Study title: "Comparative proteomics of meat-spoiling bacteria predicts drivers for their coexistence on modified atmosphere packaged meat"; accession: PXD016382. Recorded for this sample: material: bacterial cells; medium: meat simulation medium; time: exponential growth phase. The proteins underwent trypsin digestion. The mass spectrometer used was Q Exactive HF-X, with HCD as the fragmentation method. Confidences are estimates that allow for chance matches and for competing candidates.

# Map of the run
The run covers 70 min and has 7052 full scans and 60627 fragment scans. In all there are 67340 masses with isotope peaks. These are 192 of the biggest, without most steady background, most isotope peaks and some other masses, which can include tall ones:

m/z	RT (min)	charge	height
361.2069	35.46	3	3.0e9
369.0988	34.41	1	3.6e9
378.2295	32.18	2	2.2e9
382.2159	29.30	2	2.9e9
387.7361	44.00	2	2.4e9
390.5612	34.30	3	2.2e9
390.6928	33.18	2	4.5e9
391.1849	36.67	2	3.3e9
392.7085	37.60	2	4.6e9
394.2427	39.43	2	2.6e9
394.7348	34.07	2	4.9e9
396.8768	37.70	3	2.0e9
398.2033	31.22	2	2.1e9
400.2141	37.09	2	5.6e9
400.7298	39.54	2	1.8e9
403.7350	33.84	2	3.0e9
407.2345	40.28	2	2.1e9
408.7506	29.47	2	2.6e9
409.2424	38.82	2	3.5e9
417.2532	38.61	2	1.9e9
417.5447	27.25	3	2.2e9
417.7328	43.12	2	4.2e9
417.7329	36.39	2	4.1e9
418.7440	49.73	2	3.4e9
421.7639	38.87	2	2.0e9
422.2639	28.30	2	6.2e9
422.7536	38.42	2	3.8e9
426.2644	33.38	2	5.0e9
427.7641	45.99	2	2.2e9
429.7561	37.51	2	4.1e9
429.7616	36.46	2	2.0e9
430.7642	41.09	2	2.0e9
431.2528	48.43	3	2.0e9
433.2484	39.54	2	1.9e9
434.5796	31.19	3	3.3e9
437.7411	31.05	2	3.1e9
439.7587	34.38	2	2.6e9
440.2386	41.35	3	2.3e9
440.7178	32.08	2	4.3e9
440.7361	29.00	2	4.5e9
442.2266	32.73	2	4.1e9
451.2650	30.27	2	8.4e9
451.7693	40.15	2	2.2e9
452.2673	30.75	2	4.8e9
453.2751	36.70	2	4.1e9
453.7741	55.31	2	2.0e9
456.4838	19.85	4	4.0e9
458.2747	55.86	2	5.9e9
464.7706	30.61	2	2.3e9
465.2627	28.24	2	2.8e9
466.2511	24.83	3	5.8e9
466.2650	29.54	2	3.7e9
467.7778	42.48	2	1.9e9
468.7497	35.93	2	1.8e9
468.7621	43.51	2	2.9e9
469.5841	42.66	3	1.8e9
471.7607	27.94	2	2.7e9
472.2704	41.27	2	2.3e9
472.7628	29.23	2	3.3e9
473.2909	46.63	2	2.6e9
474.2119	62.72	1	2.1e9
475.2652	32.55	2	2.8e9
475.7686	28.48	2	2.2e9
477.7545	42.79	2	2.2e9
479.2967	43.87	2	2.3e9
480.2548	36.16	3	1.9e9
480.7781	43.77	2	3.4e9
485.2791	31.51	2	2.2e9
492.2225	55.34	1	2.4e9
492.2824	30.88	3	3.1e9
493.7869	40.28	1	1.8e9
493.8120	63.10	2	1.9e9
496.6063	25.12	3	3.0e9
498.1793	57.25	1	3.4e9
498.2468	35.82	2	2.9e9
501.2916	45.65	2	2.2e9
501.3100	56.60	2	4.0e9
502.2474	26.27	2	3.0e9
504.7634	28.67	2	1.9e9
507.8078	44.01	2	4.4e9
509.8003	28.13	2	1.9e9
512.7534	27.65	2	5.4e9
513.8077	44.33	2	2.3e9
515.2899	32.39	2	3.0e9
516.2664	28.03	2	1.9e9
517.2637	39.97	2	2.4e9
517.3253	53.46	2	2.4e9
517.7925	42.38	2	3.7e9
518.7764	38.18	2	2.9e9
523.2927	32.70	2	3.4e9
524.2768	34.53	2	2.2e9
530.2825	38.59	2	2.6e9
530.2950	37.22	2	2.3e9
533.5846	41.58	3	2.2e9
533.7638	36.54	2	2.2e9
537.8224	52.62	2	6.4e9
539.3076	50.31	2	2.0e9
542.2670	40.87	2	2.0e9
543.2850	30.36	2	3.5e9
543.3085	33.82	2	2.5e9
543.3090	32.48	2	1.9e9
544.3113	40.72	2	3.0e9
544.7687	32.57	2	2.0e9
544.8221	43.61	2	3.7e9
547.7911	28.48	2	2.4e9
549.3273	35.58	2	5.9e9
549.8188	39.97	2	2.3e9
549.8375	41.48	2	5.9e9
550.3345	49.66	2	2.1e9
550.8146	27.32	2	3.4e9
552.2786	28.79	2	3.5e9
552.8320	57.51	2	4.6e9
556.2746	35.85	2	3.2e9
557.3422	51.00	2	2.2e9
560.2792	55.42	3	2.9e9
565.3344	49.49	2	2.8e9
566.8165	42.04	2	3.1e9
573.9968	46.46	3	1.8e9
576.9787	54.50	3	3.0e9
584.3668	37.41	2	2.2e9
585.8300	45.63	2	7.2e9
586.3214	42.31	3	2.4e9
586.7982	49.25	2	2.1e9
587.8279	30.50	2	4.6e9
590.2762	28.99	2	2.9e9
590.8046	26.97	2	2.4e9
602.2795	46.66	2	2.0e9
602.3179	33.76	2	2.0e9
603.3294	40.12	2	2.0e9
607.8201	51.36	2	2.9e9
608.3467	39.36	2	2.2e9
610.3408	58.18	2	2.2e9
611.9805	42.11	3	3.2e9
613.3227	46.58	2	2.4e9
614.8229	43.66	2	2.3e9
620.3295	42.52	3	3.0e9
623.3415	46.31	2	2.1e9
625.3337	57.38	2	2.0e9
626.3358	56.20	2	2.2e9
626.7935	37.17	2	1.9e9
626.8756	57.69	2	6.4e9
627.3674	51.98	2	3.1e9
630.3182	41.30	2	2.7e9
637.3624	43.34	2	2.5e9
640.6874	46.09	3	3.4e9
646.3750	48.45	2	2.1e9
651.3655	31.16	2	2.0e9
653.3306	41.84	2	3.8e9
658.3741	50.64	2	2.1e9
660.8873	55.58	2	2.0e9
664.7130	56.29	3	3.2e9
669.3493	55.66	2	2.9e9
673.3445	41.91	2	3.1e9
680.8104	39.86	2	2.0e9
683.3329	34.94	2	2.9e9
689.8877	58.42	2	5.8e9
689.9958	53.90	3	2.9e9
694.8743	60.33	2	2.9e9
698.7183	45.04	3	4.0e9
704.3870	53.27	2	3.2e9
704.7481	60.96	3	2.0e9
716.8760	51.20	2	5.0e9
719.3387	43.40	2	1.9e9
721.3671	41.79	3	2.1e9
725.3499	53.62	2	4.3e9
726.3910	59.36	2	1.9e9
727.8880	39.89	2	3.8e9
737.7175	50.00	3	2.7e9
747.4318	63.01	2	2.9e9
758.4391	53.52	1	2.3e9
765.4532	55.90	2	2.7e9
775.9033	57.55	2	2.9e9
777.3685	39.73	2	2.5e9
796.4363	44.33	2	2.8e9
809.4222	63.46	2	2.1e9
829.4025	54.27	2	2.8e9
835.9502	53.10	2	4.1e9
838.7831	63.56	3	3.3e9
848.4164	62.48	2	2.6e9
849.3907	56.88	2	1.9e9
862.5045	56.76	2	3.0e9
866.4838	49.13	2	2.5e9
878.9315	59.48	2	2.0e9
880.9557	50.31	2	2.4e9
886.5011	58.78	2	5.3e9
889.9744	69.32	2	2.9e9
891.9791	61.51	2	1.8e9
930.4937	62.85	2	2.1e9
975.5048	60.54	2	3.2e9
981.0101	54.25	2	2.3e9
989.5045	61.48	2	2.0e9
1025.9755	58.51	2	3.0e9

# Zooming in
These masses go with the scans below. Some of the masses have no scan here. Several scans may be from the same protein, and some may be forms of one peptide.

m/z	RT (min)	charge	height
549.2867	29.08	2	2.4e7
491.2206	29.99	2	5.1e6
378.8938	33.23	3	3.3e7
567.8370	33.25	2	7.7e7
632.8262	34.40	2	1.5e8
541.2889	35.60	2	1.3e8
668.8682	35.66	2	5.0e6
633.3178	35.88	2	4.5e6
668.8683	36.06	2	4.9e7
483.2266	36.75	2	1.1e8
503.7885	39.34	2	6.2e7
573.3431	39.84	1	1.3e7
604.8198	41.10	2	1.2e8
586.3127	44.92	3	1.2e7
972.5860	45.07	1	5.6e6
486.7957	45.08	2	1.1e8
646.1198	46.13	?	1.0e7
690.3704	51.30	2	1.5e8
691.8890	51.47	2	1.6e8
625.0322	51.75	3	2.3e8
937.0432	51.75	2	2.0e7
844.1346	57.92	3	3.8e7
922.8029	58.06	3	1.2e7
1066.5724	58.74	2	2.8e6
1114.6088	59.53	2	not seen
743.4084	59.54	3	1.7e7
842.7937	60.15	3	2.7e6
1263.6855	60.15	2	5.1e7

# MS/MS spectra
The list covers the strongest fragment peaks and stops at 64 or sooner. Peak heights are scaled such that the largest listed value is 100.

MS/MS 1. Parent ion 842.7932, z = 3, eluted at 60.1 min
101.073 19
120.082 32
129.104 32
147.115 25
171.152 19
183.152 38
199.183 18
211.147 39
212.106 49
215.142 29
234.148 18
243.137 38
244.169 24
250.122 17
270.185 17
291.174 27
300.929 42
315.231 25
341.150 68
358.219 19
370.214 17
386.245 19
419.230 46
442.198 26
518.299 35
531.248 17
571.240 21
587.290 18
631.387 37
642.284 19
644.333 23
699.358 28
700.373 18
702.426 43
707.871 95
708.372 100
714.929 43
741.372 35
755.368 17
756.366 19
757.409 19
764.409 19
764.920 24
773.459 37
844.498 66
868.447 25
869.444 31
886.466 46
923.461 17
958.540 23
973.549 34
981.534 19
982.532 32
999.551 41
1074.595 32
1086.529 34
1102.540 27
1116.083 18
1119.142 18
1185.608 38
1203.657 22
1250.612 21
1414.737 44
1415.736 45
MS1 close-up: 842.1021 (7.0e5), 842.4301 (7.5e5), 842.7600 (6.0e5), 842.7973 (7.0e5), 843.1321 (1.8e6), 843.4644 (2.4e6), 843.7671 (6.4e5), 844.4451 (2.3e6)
Assigned peaks: 147.115 = y1; 234.148 = y2; 419.230 = y4; 518.299 = y5; 631.387 = y6; 702.426 = y7; 773.459 = y8; 844.498 = y9; 973.549 = y10; 1074.595 = y11; 1414.737 = y14; 707.871 = y14^2+; 764.409 = y15^2+; 243.137 = b2; 886.466 = b8; 999.551 = b9; 129.104 = y1-H2O; 699.358 = y14-NH3^2+; 755.368 = b7-H2O; 868.447 = b8-H2O; 869.444 = b8-NH3; 981.534 = b9-H2O; 982.532 = b9-NH3; 215.142 = a2; 183.152 = int(IP-CO); 211.147 = int(IP); 212.106 = int(PN); 341.150 = int(PNE); 442.198 = int(PNET); 571.240 = int(PNETE); 642.284 = int(PNETEA); 708.372 = y14^2+ isotope; 1415.736 = y14 isotope
Likeliest peptide: ELISNTDLIIPNETEAAALVNASK
Estimated probability: 99%

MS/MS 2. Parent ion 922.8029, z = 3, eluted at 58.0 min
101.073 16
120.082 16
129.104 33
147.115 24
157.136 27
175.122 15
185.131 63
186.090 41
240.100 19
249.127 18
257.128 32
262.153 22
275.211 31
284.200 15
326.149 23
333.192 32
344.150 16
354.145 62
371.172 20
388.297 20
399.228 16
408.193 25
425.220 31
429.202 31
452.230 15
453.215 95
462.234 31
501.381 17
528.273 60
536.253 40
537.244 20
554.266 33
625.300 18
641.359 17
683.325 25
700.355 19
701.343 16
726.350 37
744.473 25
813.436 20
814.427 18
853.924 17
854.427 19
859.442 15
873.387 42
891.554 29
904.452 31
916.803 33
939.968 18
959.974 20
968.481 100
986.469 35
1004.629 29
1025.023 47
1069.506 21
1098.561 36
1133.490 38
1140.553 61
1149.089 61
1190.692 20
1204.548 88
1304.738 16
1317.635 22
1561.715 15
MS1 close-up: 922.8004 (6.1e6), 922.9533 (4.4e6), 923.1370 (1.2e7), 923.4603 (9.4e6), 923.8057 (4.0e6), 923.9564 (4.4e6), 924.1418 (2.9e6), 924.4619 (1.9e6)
Assigned peaks: 147.115 = y1; 275.211 = y2; 388.297 = y3; 501.381 = y4; 744.473 = y6; 1004.629 = y8; 1190.692 = y10; 1304.738 = y11; 853.924 = y15^2+; 904.452 = y16^2+; 939.968 = y17^2+; 968.481 = y18^2+; 1025.023 = y19^2+; 1098.561 = y20^2+; 1149.089 = y21^2+; 186.090 = b2; 257.128 = b3; 371.172 = b4; 129.104 = y1-H2O; 959.974 = y18-NH3^2+; 240.100 = b3-NH3; 354.145 = b4-NH3; 452.230 = b5-H2O; 453.215 = b5-NH3; 554.266 = b6-NH3; 700.355 = b7-H2O; 813.436 = b8-H2O; 814.427 = b8-NH3; 101.073 = a1; 916.803 = parent-H2O^3+; 249.127 = int(TF); 120.082 = immonium F; 854.427 = y15^2+ isotope
Likeliest peptide: QGANVTFIGATGDDDNGELFNELLKK
Estimated probability: 99%
Probable second peptide in the scan: ALVDEIAM[+15.9949]LM[+15.9949]TYEASR (2+, m/z 922.95): 175.122 = y1; 185.131 = b2; 262.153 = y2; 284.200 = b3; 333.192 = y3; 399.228 = b4; 462.234 = y4; 528.273 = b5; 625.300 = y5; 641.359 = b6; 726.350 = y6; 873.387 = y7; 986.469 = y8; 1204.548 = y10; 1317.635 = y11; 1561.715 = y13

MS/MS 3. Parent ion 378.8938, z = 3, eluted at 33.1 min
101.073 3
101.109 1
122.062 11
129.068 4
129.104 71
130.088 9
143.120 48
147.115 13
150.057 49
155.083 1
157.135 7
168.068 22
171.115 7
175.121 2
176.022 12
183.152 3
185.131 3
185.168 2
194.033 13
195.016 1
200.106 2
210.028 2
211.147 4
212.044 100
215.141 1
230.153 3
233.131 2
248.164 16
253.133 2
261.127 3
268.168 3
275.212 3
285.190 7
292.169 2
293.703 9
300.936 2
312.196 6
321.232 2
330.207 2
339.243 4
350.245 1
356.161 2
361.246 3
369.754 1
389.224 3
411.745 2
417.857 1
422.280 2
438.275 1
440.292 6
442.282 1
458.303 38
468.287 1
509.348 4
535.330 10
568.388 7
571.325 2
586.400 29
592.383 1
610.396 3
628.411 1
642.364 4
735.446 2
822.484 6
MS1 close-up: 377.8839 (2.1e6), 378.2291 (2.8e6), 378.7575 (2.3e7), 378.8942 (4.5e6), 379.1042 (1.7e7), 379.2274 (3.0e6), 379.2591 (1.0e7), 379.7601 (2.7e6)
Assigned peaks: 147.115 = y1; 275.212 = y2; 438.275 = y3; 535.330 = y4; 268.168 = y4^2+; 735.446 = y6; 822.484 = y7; 411.745 = y7^2+; 468.287 = y8^2+; 129.068 = b2; 200.106 = b3; 129.104 = y1-H2O; 130.088 = y1-NH3; 101.073 = a2; 101.109 = immonium K
Likeliest peptide: AGAISSIPYKK
Estimated probability: 90%

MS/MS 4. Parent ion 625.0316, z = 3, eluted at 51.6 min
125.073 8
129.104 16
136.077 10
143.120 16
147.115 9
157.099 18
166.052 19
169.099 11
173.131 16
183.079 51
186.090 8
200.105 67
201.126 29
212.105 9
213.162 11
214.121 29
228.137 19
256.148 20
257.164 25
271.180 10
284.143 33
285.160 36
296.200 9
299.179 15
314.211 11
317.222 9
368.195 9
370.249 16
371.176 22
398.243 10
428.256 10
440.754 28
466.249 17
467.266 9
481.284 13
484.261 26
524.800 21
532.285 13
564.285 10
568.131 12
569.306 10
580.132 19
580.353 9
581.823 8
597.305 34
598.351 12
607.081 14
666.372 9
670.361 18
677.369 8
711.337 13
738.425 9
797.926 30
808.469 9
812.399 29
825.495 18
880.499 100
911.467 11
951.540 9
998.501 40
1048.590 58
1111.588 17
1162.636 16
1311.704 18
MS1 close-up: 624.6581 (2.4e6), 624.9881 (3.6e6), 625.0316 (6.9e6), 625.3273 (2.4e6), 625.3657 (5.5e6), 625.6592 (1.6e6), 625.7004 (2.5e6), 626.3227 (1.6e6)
Assigned peaks: 147.115 = y1; 317.222 = y3; 569.306 = y5; 670.361 = y6; 880.499 = y8; 440.754 = y8^2+; 951.540 = y9; 1048.590 = y10; 524.800 = y10^2+; 1162.636 = y11; 581.823 = y11^2+; 738.425 = y14^2+; 157.099 = b2; 214.121 = b3; 285.160 = b4; 398.243 = b5; 825.495 = b9; 467.266 = y9-H2O^2+; 481.284 = b6-H2O; 580.353 = b7-H2O; 808.469 = b9-NH3; 129.104 = a2; 257.164 = a4; 370.249 = a5; 186.090 = int(GGA); 296.200 = int(ITV-H2O); 314.211 = int(ITV); 428.256 = int(TVLN); 564.285 = int(PITHD); 677.369 = int(PITHDL)
Likeliest peptide: VGGAITVLNPAPITHDLGK
Estimated probability: 99%

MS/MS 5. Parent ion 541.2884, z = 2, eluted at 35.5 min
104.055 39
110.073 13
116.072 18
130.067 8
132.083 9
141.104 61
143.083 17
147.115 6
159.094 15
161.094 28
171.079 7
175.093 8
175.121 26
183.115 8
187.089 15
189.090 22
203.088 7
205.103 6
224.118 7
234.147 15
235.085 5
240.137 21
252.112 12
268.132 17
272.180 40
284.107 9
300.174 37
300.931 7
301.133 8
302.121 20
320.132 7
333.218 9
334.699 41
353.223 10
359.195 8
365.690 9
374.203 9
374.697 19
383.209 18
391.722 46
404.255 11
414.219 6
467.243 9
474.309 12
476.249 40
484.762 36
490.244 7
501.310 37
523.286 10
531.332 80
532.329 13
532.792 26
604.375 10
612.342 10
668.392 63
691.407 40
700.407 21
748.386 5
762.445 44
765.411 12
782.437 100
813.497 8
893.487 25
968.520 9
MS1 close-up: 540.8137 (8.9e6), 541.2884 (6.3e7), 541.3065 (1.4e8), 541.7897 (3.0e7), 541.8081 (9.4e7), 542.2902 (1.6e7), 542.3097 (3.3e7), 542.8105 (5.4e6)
Assigned peaks: 147.115 = y1; 234.147 = y2; 333.218 = y3; 404.255 = y4; 604.375 = y6; 691.407 = y7; 762.445 = y8; 893.487 = y9; 189.090 = b2; 320.132 = b3; 171.079 = b2-H2O; 302.121 = b3-H2O; 161.094 = a2; 359.195 = int(ASSL); 104.055 = immonium M
Likeliest peptide: STMASSLAVSK
Estimated probability: 99%
Probable second peptide in the scan: LWNHGSVIR (2+, m/z 541.31): 175.121 = y1; 300.174 = b2; 414.219 = b3; 474.309 = y4; 531.332 = y5; 668.392 = y6; 782.437 = y7; 968.520 = y8

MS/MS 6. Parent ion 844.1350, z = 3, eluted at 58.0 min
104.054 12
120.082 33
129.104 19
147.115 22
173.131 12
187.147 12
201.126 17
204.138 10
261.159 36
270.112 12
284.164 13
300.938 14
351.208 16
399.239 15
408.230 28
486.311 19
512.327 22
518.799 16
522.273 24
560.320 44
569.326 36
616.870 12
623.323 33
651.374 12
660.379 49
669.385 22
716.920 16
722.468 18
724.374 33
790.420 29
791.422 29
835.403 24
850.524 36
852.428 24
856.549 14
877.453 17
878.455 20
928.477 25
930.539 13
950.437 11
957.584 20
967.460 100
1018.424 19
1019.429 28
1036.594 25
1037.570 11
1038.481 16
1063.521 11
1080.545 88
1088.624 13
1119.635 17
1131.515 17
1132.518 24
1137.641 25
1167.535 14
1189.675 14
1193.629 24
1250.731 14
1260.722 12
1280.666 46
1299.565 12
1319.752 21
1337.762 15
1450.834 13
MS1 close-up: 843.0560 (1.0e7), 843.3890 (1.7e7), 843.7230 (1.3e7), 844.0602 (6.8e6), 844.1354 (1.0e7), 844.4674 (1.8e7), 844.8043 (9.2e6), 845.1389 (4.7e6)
Assigned peaks: 147.115 = y1; 204.138 = y2; 261.159 = y3; 408.230 = y4; 522.273 = y5; 623.323 = y6; 724.374 = y7; 852.428 = y8; 967.460 = y9; 1080.545 = y10; 1193.629 = y11; 1280.666 = y12; 399.239 = b3; 512.327 = b4; 722.468 = b6; 850.524 = b7; 1036.594 = b9; 518.799 = b9^2+; 1137.641 = b10; 569.326 = b10^2+; 1250.731 = b11; 1337.762 = b12; 669.385 = b12^2+; 1450.834 = b13; 129.104 = y1-H2O; 835.403 = y8-NH3; 950.437 = y9-NH3; 1063.521 = y10-NH3; 1119.635 = b10-H2O; 560.320 = b10-H2O^2+; 616.870 = b11-H2O^2+; 1319.752 = b12-H2O; 660.379 = b12-H2O^2+; 716.920 = b13-H2O^2+; 173.131 = int(IS-CO); 201.126 = int(IS); 120.082 = immonium F
Likeliest peptide: IERLPLQGETISIIDQTTNFGGK
Estimated probability: 99%

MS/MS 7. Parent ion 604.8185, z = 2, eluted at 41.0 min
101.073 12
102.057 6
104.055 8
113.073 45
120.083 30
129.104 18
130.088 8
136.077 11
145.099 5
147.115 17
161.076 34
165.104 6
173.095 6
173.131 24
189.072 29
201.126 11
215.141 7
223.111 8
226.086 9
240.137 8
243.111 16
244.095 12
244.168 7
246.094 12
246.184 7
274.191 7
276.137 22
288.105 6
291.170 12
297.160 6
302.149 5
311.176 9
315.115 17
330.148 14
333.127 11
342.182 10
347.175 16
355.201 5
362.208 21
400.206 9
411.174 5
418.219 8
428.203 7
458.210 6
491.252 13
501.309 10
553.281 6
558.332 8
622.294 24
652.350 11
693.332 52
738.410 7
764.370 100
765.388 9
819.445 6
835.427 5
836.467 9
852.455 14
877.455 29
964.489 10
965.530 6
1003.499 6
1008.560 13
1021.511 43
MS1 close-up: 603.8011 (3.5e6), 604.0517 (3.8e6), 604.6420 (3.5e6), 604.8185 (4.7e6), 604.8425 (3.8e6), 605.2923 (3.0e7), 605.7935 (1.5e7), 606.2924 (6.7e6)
Assigned peaks: 147.115 = y1; 246.184 = y2; 738.410 = y6; 852.455 = y7; 244.095 = b2; 129.104 = y1-H2O; 130.088 = y1-NH3; 835.427 = y7-NH3; 418.219 = y7-NH3^2+; 226.086 = b2-H2O; 102.057 = a1; 136.077 = immonium Y
Likeliest peptide: ENINTDYIVK
Estimated probability: 90%
Probable second peptide in the scan: GMGSIAAMEAGSK (2+, m/z 605.29): 189.072 = b2; 246.094 = b3; 291.170 = y3; 333.127 = b4; 362.208 = y4; 491.252 = y5; 622.294 = y6; 693.332 = y7; 764.370 = y8; 877.455 = y9; 964.489 = y10; 1021.511 = y11

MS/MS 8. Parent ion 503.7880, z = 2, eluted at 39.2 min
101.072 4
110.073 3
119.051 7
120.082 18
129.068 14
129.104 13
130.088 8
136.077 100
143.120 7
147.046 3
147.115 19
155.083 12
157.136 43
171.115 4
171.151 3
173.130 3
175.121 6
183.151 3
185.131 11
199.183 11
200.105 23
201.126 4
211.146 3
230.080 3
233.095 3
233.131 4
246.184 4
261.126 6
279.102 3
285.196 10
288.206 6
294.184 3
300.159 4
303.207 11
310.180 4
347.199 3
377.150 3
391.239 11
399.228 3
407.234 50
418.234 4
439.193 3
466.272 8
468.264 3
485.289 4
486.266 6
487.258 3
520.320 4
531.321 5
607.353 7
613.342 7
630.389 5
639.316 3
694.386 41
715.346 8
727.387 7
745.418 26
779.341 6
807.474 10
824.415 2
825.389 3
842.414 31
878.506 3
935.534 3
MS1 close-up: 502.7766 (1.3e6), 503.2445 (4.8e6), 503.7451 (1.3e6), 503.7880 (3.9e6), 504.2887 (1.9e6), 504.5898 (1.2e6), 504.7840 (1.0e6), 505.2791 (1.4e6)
Compared with scan 3, the neutral mass is about 128.10 Da lighter. Shared peaks include that scan's b2, b3 and y1. Shifted by that mass: scan 3's y3 to 310.180 (y2 here), y4 to 407.234 (y3 here), y6 to 607.353 (y5 here), y7 to 694.386 (y6 here).
Assigned peaks: 147.115 = y1; 310.180 = y2; 407.234 = y3; 520.320 = y4; 607.353 = y5; 694.386 = y6; 807.474 = y7; 878.506 = y8; 935.534 = y9; 468.264 = y9^2+; 129.068 = b2; 200.105 = b3; 487.258 = b6; 129.104 = y1-H2O; 130.088 = y1-NH3; 101.072 = a2; 157.136 = int(AI-CO); 173.130 = int(IS-CO); 183.151 = int(IP-CO); 185.131 = int(AI); 201.126 = int(IS); 211.146 = int(IP); 233.131 = int(PY-CO); 261.126 = int(PY); 136.077 = immonium Y
Likeliest peptide: AGAISSIPYK
Estimated probability: 99%

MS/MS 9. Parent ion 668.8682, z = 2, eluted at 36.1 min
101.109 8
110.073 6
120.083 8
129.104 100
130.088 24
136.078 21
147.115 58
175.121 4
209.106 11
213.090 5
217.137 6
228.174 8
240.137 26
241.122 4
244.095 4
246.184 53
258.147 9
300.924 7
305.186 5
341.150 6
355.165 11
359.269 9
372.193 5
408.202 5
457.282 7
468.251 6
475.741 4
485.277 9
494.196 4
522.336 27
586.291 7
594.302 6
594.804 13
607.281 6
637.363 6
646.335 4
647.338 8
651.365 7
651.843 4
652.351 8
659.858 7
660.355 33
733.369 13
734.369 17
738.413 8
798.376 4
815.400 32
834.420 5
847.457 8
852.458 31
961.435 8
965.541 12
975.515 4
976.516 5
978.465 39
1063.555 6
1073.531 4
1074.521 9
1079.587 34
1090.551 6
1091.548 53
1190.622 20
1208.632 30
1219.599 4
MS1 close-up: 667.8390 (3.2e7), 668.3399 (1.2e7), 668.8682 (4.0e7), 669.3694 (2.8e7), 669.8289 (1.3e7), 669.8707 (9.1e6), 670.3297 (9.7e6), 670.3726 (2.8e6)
Against scan 7, the neutral mass is about 128.10 Da heavier. The peaks in common include that scan's y1, y2, y6 and y7. Moved by the same mass: that scan's b2 to 372.193 (b3 here).
Assigned peaks: 147.115 = y1; 246.184 = y2; 359.269 = y3; 522.336 = y4; 637.363 = y5; 738.413 = y6; 852.458 = y7; 965.541 = y8; 1079.587 = y9; 1208.632 = y10; 258.147 = b2; 372.193 = b3; 485.277 = b4; 815.400 = b7; 408.202 = b7^2+; 978.465 = b8; 1091.548 = b9; 1190.622 = b10; 129.104 = y1-H2O; 130.088 = y1-NH3; 228.174 = y2-H2O; 240.137 = b2-H2O; 241.122 = b2-NH3; 355.165 = b3-NH3; 468.251 = b4-NH3; 798.376 = b7-NH3; 961.435 = b8-NH3; 1073.531 = b9-H2O; 1074.521 = b9-NH3; 101.109 = a1; 457.282 = a4; 1063.555 = a9; 659.858 = parent-H2O^2+; 660.355 = parent-NH3^2+; 244.095 = int(EN); 494.196 = int(NTDY); 136.078 = immonium Y
Likeliest peptide: KENINTDYIVK
Estimated probability: 99%

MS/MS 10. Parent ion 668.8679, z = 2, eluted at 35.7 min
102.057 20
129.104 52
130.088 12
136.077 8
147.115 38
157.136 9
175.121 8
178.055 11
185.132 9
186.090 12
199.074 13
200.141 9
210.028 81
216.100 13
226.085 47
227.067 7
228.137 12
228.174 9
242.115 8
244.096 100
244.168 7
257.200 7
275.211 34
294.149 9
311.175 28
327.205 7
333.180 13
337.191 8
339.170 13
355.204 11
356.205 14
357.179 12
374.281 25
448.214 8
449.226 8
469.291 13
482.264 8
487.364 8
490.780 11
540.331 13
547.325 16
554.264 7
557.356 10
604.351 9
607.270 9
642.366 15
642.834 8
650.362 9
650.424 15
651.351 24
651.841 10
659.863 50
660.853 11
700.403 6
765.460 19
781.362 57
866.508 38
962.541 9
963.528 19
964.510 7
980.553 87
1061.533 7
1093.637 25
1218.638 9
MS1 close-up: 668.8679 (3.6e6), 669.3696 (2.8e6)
Against scan 7, the neutral mass is about 128.10 Da heavier. The peaks in common include scan 7's b2 and y1. Moved by the same mass: scan 7's y2 to 374.281 (y3 here), y6 to 866.508 (y7 here), y7 to 980.553 (y8 here).
Assigned peaks: 147.115 = y1; 275.211 = y2; 374.281 = y3; 487.364 = y4; 765.460 = y6; 866.508 = y7; 980.553 = y8; 490.780 = y8^2+; 1093.637 = y9; 547.325 = y9^2+; 604.351 = y10^2+; 244.096 = b2; 357.179 = b3; 129.104 = y1-H2O; 130.088 = y1-NH3; 257.200 = y2-H2O; 962.541 = y8-H2O; 963.528 = y8-NH3; 482.264 = y8-NH3^2+; 226.085 = b2-H2O; 227.067 = b2-NH3; 339.170 = b3-H2O; 554.264 = b5-H2O; 102.057 = a1; 216.100 = a2; 659.863 = parent-H2O^2+; 200.141 = int(NI-CO); 228.137 = int(NI); 228.174 = int(VK); 136.077 = immonium Y
Likeliest peptide: ENINTDYIVKK
Estimated probability: 99%

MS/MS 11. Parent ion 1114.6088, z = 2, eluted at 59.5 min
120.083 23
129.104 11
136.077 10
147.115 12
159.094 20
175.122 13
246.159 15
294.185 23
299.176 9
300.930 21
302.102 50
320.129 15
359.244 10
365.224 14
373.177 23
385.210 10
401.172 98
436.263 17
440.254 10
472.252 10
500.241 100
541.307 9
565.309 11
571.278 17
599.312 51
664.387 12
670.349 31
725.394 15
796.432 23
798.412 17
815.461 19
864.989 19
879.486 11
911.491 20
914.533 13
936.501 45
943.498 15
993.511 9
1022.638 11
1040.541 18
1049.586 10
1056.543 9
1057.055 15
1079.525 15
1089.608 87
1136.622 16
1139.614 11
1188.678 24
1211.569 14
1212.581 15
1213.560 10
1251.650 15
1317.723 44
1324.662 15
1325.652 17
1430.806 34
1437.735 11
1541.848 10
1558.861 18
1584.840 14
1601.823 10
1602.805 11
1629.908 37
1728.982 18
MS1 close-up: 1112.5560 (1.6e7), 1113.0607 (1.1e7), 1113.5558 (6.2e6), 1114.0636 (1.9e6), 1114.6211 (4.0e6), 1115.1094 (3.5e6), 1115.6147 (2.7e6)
Assigned peaks: 147.115 = y1; 294.185 = y2; 365.224 = y3; 436.263 = y4; 565.309 = y5; 1089.608 = y10; 1188.678 = y11; 1317.723 = y12; 1430.806 = y13; 1558.861 = y14; 1629.908 = y15; 815.461 = y15^2+; 1728.982 = y16; 864.989 = y16^2+; 914.533 = y17^2+; 302.102 = b3; 401.172 = b4; 500.241 = b5; 599.312 = b6; 670.349 = b7; 798.412 = b8; 911.491 = b9; 1040.541 = b10; 1139.614 = b11; 129.104 = y1-H2O; 1541.848 = y14-NH3; 373.177 = a4; 299.176 = int(VAQ); 385.210 = int(ADVV); 120.083 = immonium F
Likeliest peptide: DADVVVAQLEVPKEAVEAAFK
Estimated probability: 99%

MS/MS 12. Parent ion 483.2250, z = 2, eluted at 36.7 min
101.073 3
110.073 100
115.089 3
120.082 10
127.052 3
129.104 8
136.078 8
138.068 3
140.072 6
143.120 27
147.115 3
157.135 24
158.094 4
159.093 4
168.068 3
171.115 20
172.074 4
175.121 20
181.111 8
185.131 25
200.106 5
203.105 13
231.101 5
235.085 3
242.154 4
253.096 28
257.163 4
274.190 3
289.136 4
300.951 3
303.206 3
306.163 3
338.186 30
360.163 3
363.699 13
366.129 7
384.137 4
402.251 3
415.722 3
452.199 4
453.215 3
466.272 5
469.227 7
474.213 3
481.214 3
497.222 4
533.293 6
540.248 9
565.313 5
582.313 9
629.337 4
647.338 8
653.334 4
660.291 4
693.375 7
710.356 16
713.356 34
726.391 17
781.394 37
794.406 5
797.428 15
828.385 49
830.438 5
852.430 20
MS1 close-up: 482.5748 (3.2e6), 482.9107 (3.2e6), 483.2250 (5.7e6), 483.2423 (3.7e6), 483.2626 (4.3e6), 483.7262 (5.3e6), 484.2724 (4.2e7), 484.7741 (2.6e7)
Assigned peaks: 175.121 = y1; 306.163 = y2; 469.227 = y3; 582.313 = y4; 713.356 = y5; 828.385 = y6; 253.096 = b2; 384.137 = b3; 497.222 = b4; 660.291 = b5; 158.094 = y1-NH3; 289.136 = y2-NH3; 452.199 = y3-NH3; 235.085 = b2-H2O; 366.129 = b3-H2O; 360.163 = int(DML); 110.073 = immonium H; 136.078 = immonium Y
Likeliest peptide: HDMLYMR
Estimated probability: 99%
Probable second peptide in the scan: IAAGLSDYR (2+, m/z 483.26): 185.131 = b2; 338.186 = y2; 453.215 = y3; 540.248 = y4; 653.334 = y5; 710.356 = y6; 781.394 = y7; 852.430 = y8

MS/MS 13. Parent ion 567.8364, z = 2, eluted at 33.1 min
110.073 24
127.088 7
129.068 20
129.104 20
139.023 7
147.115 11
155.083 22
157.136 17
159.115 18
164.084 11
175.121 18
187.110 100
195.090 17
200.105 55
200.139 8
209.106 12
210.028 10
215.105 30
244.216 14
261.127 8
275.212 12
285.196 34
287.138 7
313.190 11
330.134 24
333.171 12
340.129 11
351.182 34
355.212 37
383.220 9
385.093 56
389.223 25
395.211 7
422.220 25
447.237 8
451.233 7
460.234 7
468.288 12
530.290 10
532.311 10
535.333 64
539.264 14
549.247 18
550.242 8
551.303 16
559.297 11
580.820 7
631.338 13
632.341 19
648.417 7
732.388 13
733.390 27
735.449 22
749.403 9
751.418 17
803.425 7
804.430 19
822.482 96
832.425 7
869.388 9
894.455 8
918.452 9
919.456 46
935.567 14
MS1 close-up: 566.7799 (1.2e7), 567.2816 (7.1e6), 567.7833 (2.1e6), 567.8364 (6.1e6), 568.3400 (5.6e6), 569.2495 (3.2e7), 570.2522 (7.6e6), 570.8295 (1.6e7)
The same neutral mass as scan 3, at another charge and at about the same time. The peaks in common include scan 3's b2, b3, y1, y2, y4, y6, y7 and y8^2+.
Assigned peaks: 147.115 = y1; 275.212 = y2; 535.333 = y4; 648.417 = y5; 735.449 = y6; 822.482 = y7; 935.567 = y8; 468.288 = y8^2+; 129.068 = b2; 200.105 = b3; 313.190 = b4; 129.104 = y1-H2O; 285.196 = a4; 389.223 = int(PYK)
Likeliest peptide: AGAISSIPYKK
Estimated probability: 99%
Probable second peptide in the scan: DVDATTFAHR (2+, m/z 566.78): 175.121 = y1; 215.105 = b2; 330.134 = b3; 383.220 = y3; 530.290 = y4; 631.338 = y5; 732.388 = y6; 803.425 = y7; 918.452 = y8

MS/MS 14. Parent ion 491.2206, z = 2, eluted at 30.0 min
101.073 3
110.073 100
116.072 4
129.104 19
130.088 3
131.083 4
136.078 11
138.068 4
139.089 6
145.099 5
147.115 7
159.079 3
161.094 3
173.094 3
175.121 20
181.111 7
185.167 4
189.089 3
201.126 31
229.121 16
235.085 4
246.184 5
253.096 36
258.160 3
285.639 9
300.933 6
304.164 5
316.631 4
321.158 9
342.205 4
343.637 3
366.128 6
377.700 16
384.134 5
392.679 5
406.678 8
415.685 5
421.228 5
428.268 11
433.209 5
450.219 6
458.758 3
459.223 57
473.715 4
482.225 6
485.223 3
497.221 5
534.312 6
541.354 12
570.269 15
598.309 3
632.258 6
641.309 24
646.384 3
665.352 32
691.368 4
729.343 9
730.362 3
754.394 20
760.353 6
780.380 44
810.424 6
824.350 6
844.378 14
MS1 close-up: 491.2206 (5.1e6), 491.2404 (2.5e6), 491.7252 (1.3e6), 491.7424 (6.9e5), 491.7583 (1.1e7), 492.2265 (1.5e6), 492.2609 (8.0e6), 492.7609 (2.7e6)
Compared with scan 12, the neutral mass is about 15.99 Da heavier. The peaks in common include that scan's b2, b3, b4 and y1. Moved by the same mass: that scan's y3 to 485.223, y4 to 598.309, y5 to 729.343, y6 to 844.378.
Assigned peaks: 175.121 = y1; 485.223 = y3; 598.309 = y4; 729.343 = y5; 844.378 = y6; 253.096 = b2; 384.134 = b3; 497.221 = b4; 258.160 = y2-CH4SO; 534.312 = y4-CH4SO; 665.352 = y5-CH4SO; 780.380 = y6-CH4SO; 235.085 = b2-H2O; 366.128 = b3-H2O; 459.223 = parent-CH4SO^2+; 110.073 = immonium H; 136.078 = immonium Y
Likeliest peptide: HDMLYM[+15.9949]R
Estimated probability: 90%

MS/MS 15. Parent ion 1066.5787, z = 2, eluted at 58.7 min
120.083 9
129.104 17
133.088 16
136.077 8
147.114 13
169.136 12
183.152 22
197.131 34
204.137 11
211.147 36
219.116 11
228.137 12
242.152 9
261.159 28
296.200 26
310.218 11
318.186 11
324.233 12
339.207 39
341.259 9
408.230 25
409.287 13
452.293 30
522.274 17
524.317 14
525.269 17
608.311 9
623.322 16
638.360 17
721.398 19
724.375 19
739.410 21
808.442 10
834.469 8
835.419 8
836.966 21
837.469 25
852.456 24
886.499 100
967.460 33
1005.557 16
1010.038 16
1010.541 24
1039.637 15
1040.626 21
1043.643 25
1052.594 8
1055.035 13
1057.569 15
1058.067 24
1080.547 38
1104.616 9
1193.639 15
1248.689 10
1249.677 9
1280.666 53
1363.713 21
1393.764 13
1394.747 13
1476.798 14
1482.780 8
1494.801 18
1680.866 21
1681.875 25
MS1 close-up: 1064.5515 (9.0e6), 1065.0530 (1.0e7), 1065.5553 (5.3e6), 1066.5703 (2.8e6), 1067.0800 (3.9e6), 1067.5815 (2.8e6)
Against scan 6, this peptide measures about 398.24 Da lighter. Recurring here: that scan's y4, y5, y6, y7, y9, y10, y11 and y12. Shifted by that mass: scan 6's b6 to 324.233 (b3 here), b7 to 452.293 (b4 here), b9 to 638.360 (b6 here), b10 to 739.410 (b7 here).
Assigned peaks: 147.114 = y1; 204.137 = y2; 261.159 = y3; 408.230 = y4; 522.274 = y5; 623.322 = y6; 724.375 = y7; 967.460 = y9; 1080.547 = y10; 1193.639 = y11; 1280.666 = y12; 1494.801 = y14; 1680.866 = y16; 1010.038 = y19^2+; 211.147 = b2; 324.233 = b3; 452.293 = b4; 638.360 = b6; 739.410 = b7; 129.104 = y1-H2O; 1476.798 = y14-H2O; 721.398 = b7-H2O; 183.152 = a2; 1057.569 = parent-H2O^2+; 1058.067 = parent-NH3^2+; 242.152 = int(LQ); 339.207 = int(PLQ); 120.083 = immonium F; 1010.541 = y19^2+ isotope; 1681.875 = y16 isotope
Likeliest peptide: LPLQGETISIIDQTTNFGGK
Estimated probability: 99%

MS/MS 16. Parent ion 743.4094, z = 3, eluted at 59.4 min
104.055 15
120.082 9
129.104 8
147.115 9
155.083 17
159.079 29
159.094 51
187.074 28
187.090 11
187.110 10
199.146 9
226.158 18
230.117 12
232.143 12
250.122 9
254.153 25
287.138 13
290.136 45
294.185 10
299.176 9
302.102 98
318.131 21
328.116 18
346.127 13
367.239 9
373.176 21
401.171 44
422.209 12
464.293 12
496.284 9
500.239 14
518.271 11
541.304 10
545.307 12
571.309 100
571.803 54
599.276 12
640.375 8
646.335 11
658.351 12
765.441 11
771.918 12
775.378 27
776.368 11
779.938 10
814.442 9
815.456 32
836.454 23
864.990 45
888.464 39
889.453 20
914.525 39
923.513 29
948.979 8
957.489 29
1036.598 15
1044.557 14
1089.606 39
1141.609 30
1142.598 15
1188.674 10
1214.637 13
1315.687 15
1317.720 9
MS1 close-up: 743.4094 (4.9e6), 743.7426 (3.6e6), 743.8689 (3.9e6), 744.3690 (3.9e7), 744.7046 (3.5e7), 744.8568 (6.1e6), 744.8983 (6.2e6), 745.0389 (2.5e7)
Same neutral mass as scan 11, at another charge and at about the same time. Recurring here: scan 11's y1, y2, y10, y11, y12, y15^2+, y16^2+ and y17^2+.
Assigned peaks: 147.115 = y1; 294.185 = y2; 1089.606 = y10; 545.307 = y10^2+; 1188.674 = y11; 1317.720 = y12; 779.938 = y14^2+; 815.456 = y15^2+; 864.990 = y16^2+; 914.525 = y17^2+; 187.074 = b2; 302.102 = b3; 401.171 = b4; 500.239 = b5; 129.104 = y1-H2O; 888.464 = b17-NH3^2+; 159.079 = a2; 373.176 = a4; 299.176 = int(VAQ); 120.082 = immonium F
Likeliest peptide: DADVVVAQLEVPKEAVEAAFK
Estimated probability: 99%

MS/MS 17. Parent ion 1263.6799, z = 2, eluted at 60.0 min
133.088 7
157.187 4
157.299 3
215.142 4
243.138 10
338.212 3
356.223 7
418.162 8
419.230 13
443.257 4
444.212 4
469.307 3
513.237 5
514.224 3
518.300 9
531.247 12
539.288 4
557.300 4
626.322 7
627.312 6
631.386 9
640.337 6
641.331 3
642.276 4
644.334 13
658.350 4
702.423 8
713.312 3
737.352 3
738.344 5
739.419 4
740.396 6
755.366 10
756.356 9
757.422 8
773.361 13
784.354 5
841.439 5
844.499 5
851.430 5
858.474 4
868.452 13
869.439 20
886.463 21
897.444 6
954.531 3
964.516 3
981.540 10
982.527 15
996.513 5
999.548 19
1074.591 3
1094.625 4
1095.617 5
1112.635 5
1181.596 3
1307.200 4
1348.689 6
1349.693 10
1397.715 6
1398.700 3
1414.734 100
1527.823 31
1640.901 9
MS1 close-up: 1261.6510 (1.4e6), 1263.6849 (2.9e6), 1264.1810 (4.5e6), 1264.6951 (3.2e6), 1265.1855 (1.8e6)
The same neutral mass as scan 1, in a different charge state and at about the same time. Shared peaks include that scan's b9, y4, y5, y6, y7, y9, y11 and y14.
Assigned peaks: 419.230 = y4; 518.300 = y5; 631.386 = y6; 702.423 = y7; 844.499 = y9; 1074.591 = y11; 1414.734 = y14; 1527.823 = y15; 1640.901 = y16; 243.138 = b2; 356.223 = b3; 443.257 = b4; 557.300 = b5; 658.350 = b6; 886.463 = b8; 999.548 = b9; 1112.635 = b10; 1397.715 = y14-NH3; 338.212 = b3-H2O; 539.288 = b5-H2O; 640.337 = b6-H2O; 755.366 = b7-H2O; 756.356 = b7-NH3; 868.452 = b8-H2O; 869.439 = b8-NH3; 981.540 = b9-H2O; 982.527 = b9-NH3; 1094.625 = b10-H2O; 1095.617 = b10-NH3; 215.142 = a2; 418.162 = int(SNTD); 444.212 = int(NTDL)
Likeliest peptide: ELISNTDLIIPNETEAAALVNASK
Estimated probability: 99%

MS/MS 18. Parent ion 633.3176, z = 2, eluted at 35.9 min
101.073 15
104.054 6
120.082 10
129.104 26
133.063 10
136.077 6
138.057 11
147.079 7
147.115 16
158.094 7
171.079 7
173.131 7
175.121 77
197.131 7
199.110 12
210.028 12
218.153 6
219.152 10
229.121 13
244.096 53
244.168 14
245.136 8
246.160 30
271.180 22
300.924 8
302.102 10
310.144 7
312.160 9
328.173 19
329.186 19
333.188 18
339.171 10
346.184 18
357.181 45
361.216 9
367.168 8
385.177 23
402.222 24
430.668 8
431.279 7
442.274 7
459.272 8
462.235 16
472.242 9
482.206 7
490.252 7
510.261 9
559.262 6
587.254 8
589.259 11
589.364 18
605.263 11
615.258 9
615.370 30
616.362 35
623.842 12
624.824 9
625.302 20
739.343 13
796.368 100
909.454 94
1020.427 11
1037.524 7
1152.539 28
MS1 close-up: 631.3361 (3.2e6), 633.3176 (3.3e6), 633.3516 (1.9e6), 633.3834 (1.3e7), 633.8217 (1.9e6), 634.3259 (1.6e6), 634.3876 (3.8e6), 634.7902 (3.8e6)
Assigned peaks: 175.121 = y1; 333.188 = y3; 462.235 = y4; 625.302 = y5; 739.343 = y6; 796.368 = y7; 909.454 = y8; 1152.539 = y10; 229.121 = b2; 357.181 = b3; 158.094 = y1-NH3; 339.171 = b3-H2O; 510.261 = b5-NH3; 329.186 = a3; 244.096 = int(N[+0.9840]Q); 101.073 = immonium Q; 136.077 = immonium Y
Likeliest peptide: IN[+0.9840]QLGNYEASR
Estimated probability: 99%

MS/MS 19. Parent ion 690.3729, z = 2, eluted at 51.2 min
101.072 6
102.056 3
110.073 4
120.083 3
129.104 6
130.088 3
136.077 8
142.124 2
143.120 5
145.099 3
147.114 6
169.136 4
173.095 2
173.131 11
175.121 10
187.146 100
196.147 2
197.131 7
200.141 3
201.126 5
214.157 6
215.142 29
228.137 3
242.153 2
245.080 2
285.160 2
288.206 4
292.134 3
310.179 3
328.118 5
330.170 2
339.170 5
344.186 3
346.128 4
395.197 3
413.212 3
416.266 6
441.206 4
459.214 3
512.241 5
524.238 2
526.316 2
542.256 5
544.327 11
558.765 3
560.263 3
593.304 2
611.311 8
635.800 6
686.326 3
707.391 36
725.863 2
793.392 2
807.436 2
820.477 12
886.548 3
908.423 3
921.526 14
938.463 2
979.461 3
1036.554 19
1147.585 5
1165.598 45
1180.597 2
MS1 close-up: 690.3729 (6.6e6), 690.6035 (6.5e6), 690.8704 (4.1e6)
Assigned peaks: 175.121 = y1; 288.206 = y2; 416.266 = y3; 544.327 = y4; 707.391 = y5; 820.477 = y6; 921.526 = y7; 1036.554 = y8; 1165.598 = y9; 215.142 = b2; 344.186 = b3; 459.214 = b4; 560.263 = b5; 526.316 = y4-H2O; 1147.585 = y9-H2O; 197.131 = b2-H2O; 441.206 = b4-H2O; 542.256 = b5-H2O; 187.146 = a2; 214.157 = int(QL-CO); 242.153 = int(QL); 245.080 = int(ED); 292.134 = int(YQ); 328.118 = int(EDT-H2O); 330.170 = int(DTI); 346.128 = int(EDT); 101.072 = immonium Q; 102.056 = immonium E; 136.077 = immonium Y
Likeliest peptide: TIEDTIYQQLR
Estimated probability: 99%

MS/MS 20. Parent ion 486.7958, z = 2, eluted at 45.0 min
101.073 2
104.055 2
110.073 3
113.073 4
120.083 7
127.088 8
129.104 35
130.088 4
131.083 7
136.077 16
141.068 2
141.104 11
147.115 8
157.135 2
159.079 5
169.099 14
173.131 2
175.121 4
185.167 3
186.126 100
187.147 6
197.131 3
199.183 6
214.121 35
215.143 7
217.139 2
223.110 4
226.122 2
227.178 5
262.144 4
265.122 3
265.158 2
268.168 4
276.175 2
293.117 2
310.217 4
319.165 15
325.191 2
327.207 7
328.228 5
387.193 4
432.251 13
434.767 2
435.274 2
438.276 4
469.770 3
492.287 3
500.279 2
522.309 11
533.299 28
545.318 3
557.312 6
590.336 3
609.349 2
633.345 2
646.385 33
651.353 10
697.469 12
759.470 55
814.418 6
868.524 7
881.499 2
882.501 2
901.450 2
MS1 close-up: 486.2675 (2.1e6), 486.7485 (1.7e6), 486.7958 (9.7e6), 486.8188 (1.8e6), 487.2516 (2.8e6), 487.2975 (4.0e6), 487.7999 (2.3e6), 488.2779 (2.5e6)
Assigned peaks: 147.115 = y1; 262.144 = y2; 319.165 = y3; 432.251 = y4; 533.299 = y5; 646.385 = y6; 759.470 = y7; 214.121 = b2; 327.207 = b3; 129.104 = y1-H2O; 130.088 = y1-NH3; 186.126 = a2; 187.147 = int(IT-CO); 197.131 = int(IT-H2O); 199.183 = int(II-CO); 215.143 = int(IT); 227.178 = int(II); 310.217 = int(IIT-H2O); 328.228 = int(IIT); 387.193 = int(TLGD)
Likeliest peptide: NVIITLGDK
Estimated probability: 99%

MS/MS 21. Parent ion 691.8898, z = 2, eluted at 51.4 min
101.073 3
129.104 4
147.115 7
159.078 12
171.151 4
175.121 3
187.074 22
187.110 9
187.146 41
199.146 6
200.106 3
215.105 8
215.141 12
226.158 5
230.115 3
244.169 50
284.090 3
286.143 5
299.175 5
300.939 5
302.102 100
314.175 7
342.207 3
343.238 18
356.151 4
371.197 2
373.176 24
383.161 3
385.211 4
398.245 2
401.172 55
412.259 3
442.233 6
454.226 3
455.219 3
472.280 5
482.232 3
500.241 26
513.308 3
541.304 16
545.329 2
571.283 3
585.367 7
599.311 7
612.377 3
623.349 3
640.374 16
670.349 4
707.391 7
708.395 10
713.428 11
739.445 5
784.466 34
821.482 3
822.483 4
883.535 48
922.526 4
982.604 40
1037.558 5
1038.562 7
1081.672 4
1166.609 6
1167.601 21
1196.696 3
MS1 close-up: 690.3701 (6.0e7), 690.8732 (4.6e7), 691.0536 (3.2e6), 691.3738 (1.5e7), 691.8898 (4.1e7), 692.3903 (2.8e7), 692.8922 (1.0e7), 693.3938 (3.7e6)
Relative to scan 11, this peptide measures about 845.44 Da lighter. Shared peaks include that scan's b3, b4, b5, b6, b7 and y1. Moved by the same mass: that scan's y10 to 244.169 (y2 here), y11 to 343.238 (y3 here), y12 to 472.280 (y4 here), y13 to 585.367 (y5 here), y14 to 713.428 (y6 here).
Assigned peaks: 147.115 = y1; 244.169 = y2; 343.238 = y3; 472.280 = y4; 585.367 = y5; 713.428 = y6; 784.466 = y7; 883.535 = y8; 982.604 = y9; 1081.672 = y10; 1196.696 = y11; 187.074 = b2; 302.102 = b3; 401.172 = b4; 500.241 = b5; 599.311 = b6; 670.349 = b7; 129.104 = y1-H2O; 226.158 = y2-H2O; 284.090 = b3-H2O; 383.161 = b4-H2O; 482.232 = b5-H2O; 159.078 = a2; 373.176 = a4; 171.151 = int(VV-CO); 187.110 = int(DV-CO); 199.146 = int(VV); 200.106 = int(AQ); 215.105 = int(DV); 286.143 = int(ADV); 299.175 = int(VAQ); 314.175 = int(DVV); 342.207 = int(LEV); 371.197 = int(QLE); 385.211 = int(ADVV); 398.245 = int(VVAQ); 412.259 = int(VAQL); 442.233 = int(AQLE); 101.073 = immonium Q
Likeliest peptide: DADVVVAQLEVPK
Estimated probability: 99%

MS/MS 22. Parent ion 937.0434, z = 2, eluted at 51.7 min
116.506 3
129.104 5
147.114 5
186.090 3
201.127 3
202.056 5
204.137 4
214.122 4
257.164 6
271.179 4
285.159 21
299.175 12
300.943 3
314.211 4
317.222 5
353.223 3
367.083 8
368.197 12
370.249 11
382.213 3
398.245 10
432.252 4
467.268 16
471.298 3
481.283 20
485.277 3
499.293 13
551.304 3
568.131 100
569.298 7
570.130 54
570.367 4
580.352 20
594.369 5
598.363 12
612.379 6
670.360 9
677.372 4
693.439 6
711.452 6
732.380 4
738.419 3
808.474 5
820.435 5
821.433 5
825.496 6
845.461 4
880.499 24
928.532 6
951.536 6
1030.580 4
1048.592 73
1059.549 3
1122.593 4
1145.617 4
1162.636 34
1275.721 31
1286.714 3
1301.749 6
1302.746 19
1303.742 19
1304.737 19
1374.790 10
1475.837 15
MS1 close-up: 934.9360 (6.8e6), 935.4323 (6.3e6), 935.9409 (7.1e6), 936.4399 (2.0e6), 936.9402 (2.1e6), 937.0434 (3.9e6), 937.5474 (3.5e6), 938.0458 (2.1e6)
The same neutral mass as scan 4, at another charge and at about the same time. The peaks in common include scan 4's y1, y3, y6, y8, y9, y10, y11 and y14^2+.
Assigned peaks: 147.114 = y1; 204.137 = y2; 317.222 = y3; 432.252 = y4; 670.360 = y6; 880.499 = y8; 951.536 = y9; 1048.592 = y10; 1162.636 = y11; 1275.721 = y12; 1374.790 = y13; 1475.837 = y14; 738.419 = y14^2+; 214.122 = b3; 285.159 = b4; 398.245 = b5; 499.293 = b6; 598.363 = b7; 711.452 = b8; 825.496 = b9; 551.304 = y5-H2O; 467.268 = y9-H2O^2+; 1030.580 = y10-H2O; 1145.617 = y11-NH3; 481.283 = b6-H2O; 580.352 = b7-H2O; 693.439 = b8-H2O; 808.474 = b9-NH3; 129.104 = a2; 257.164 = a4; 370.249 = a5; 471.298 = a6; 570.367 = a7; 928.532 = parent-NH3^2+; 186.090 = int(GGA); 201.127 = int(TV); 299.175 = int(GGAI); 314.211 = int(ITV); 677.372 = int(PITHDL)
Likeliest peptide: VGGAITVLNPAPITHDLGK
Estimated probability: 99%

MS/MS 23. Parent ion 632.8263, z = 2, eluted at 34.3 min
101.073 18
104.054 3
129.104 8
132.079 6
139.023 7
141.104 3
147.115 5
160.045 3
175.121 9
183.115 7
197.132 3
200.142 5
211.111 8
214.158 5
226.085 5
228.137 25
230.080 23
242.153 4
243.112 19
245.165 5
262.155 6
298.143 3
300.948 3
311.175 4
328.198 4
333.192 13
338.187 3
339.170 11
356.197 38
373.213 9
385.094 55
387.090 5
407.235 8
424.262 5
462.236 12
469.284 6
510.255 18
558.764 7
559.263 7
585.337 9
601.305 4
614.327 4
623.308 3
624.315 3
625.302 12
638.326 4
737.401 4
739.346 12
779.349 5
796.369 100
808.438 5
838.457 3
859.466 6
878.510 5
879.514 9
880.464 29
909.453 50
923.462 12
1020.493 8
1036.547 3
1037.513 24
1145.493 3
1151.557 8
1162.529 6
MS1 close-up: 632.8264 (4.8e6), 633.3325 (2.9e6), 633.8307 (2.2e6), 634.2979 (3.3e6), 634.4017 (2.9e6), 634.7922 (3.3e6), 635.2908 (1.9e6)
Against scan 18, this peptide measures about 0.98 Da lighter. Recurring here: that scan's y1, y3, y4, y5, y6, y7 and y8. Shifted by that mass: scan 18's b2 to 228.137, b3 to 356.197, y10 to 1151.557.
Assigned peaks: 175.121 = y1; 262.155 = y2; 333.192 = y3; 462.236 = y4; 625.302 = y5; 739.346 = y6; 796.369 = y7; 909.453 = y8; 1037.513 = y9; 1151.557 = y10; 228.137 = b2; 356.197 = b3; 469.284 = b4; 779.349 = y7-NH3; 1020.493 = y9-NH3; 510.255 = y9-H2O^2+; 211.111 = b2-NH3; 338.187 = b3-H2O; 339.170 = b3-NH3; 200.142 = a2; 624.315 = parent-NH3^2+; 214.158 = int(QL-CO); 242.153 = int(QL); 243.112 = int(NQ); 101.073 = immonium Q
Likeliest peptide: INQLGNYEASR
Estimated probability: 99%
Probable second peptide in the scan: DNIDAVM[+15.9949]TAATK (2+, m/z 633.31): 147.115 = y1; 230.080 = b2; 638.326 = y6; 808.438 = y8; 923.462 = y9; 1036.547 = y10

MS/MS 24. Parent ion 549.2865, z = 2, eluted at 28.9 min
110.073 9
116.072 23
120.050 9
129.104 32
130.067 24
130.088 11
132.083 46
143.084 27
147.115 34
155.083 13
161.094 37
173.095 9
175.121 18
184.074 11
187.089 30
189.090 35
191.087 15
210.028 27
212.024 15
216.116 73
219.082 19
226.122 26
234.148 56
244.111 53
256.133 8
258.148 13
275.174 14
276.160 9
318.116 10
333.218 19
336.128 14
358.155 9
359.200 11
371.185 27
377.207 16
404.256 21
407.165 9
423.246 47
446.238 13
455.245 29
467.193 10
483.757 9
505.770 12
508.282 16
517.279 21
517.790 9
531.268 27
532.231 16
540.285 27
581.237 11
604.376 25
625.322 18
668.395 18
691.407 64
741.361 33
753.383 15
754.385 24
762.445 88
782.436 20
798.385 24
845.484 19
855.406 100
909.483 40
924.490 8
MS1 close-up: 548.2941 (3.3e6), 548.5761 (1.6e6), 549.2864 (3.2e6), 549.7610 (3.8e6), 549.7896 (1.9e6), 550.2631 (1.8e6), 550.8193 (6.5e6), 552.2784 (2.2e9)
Relative to scan 5, this peptide measures about 16.00 Da heavier. The peaks in common include that scan's b2, y1, y2, y3, y4, y6, y7 and y8. Shifted by that mass: scan 5's b3 to 336.128, y9 to 909.483.
Assigned peaks: 147.115 = y1; 234.148 = y2; 333.218 = y3; 404.256 = y4; 604.376 = y6; 691.407 = y7; 762.445 = y8; 909.483 = y9; 455.245 = y9^2+; 505.770 = y10^2+; 189.090 = b2; 336.128 = b3; 407.165 = b4; 581.237 = b6; 129.104 = y1-H2O; 130.088 = y1-NH3; 845.484 = y9-CH4SO; 423.246 = y9-CH4SO^2+; 446.238 = y9-H2O^2+; 318.116 = b3-H2O; 161.094 = a2; 540.285 = parent-H2O^2+; 258.148 = int(AVS); 359.200 = int(ASSL)
Likeliest peptide: STM[+15.9949]ASSLAVSK
Estimated probability: 99%

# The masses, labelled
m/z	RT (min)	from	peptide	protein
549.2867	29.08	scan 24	STM[+15.9949]ASSLAVSK	rbsK
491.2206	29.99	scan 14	HDMLYM[+15.9949]R	rbsK
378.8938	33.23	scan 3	AGAISSIPYKK	rbsK
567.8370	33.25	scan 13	AGAISSIPYKK	rbsK
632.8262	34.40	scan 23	INQLGNYEASR	rbsK
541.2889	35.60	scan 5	STMASSLAVSK	rbsK
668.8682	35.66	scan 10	ENINTDYIVKK	rbsK
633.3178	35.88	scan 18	IN[+0.9840]QLGNYEASR	rbsK
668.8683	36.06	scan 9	KENINTDYIVK	rbsK
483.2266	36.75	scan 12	HDMLYMR	rbsK
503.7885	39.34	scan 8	AGAISSIPYK	rbsK
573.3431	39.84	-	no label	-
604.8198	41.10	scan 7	ENINTDYIVK	rbsK
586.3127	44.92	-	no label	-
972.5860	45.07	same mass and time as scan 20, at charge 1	NVIITLGDK	rbsK
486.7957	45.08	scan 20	NVIITLGDK	rbsK
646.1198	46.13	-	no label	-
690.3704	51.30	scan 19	TIEDTIYQQLR	rbsK
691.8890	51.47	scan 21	DADVVVAQLEVPK	rbsK
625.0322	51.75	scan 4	VGGAITVLNPAPITHDLGK	rbsK (or a close relative)
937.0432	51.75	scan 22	VGGAITVLNPAPITHDLGK	rbsK (or a close relative)
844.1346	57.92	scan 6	IERLPLQGETISIIDQTTNFGGK	rbsK
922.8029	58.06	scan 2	QGANVTFIGATGDDDNGELFNELLKK	rbsK
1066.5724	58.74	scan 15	LPLQGETISIIDQTTNFGGK	rbsK
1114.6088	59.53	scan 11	DADVVVAQLEVPKEAVEAAFK	rbsK
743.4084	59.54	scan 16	DADVVVAQLEVPKEAVEAAFK	rbsK
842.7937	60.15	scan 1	ELISNTDLIIPNETEAAALVNASK	rbsK
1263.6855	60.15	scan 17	ELISNTDLIIPNETEAAALVNASK	rbsK

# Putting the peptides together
- Scans 1, 2, 3, 4, 5, 6, 7, 8, 9, 10, 11, 12, 13, 14, 15, 16, 17, 18, 19, 20, 21, 22, 23 and 24: 17 peptides of Ribokinase (rbsK, A0A9Q3SY32). These scans cover residues 18-40, 51-87, 130-150, 154-196, 202-212, 218-226, 266-272, 278-299 and 305-315 of its 315 residues. 1 of the peptides could also come from a close relative.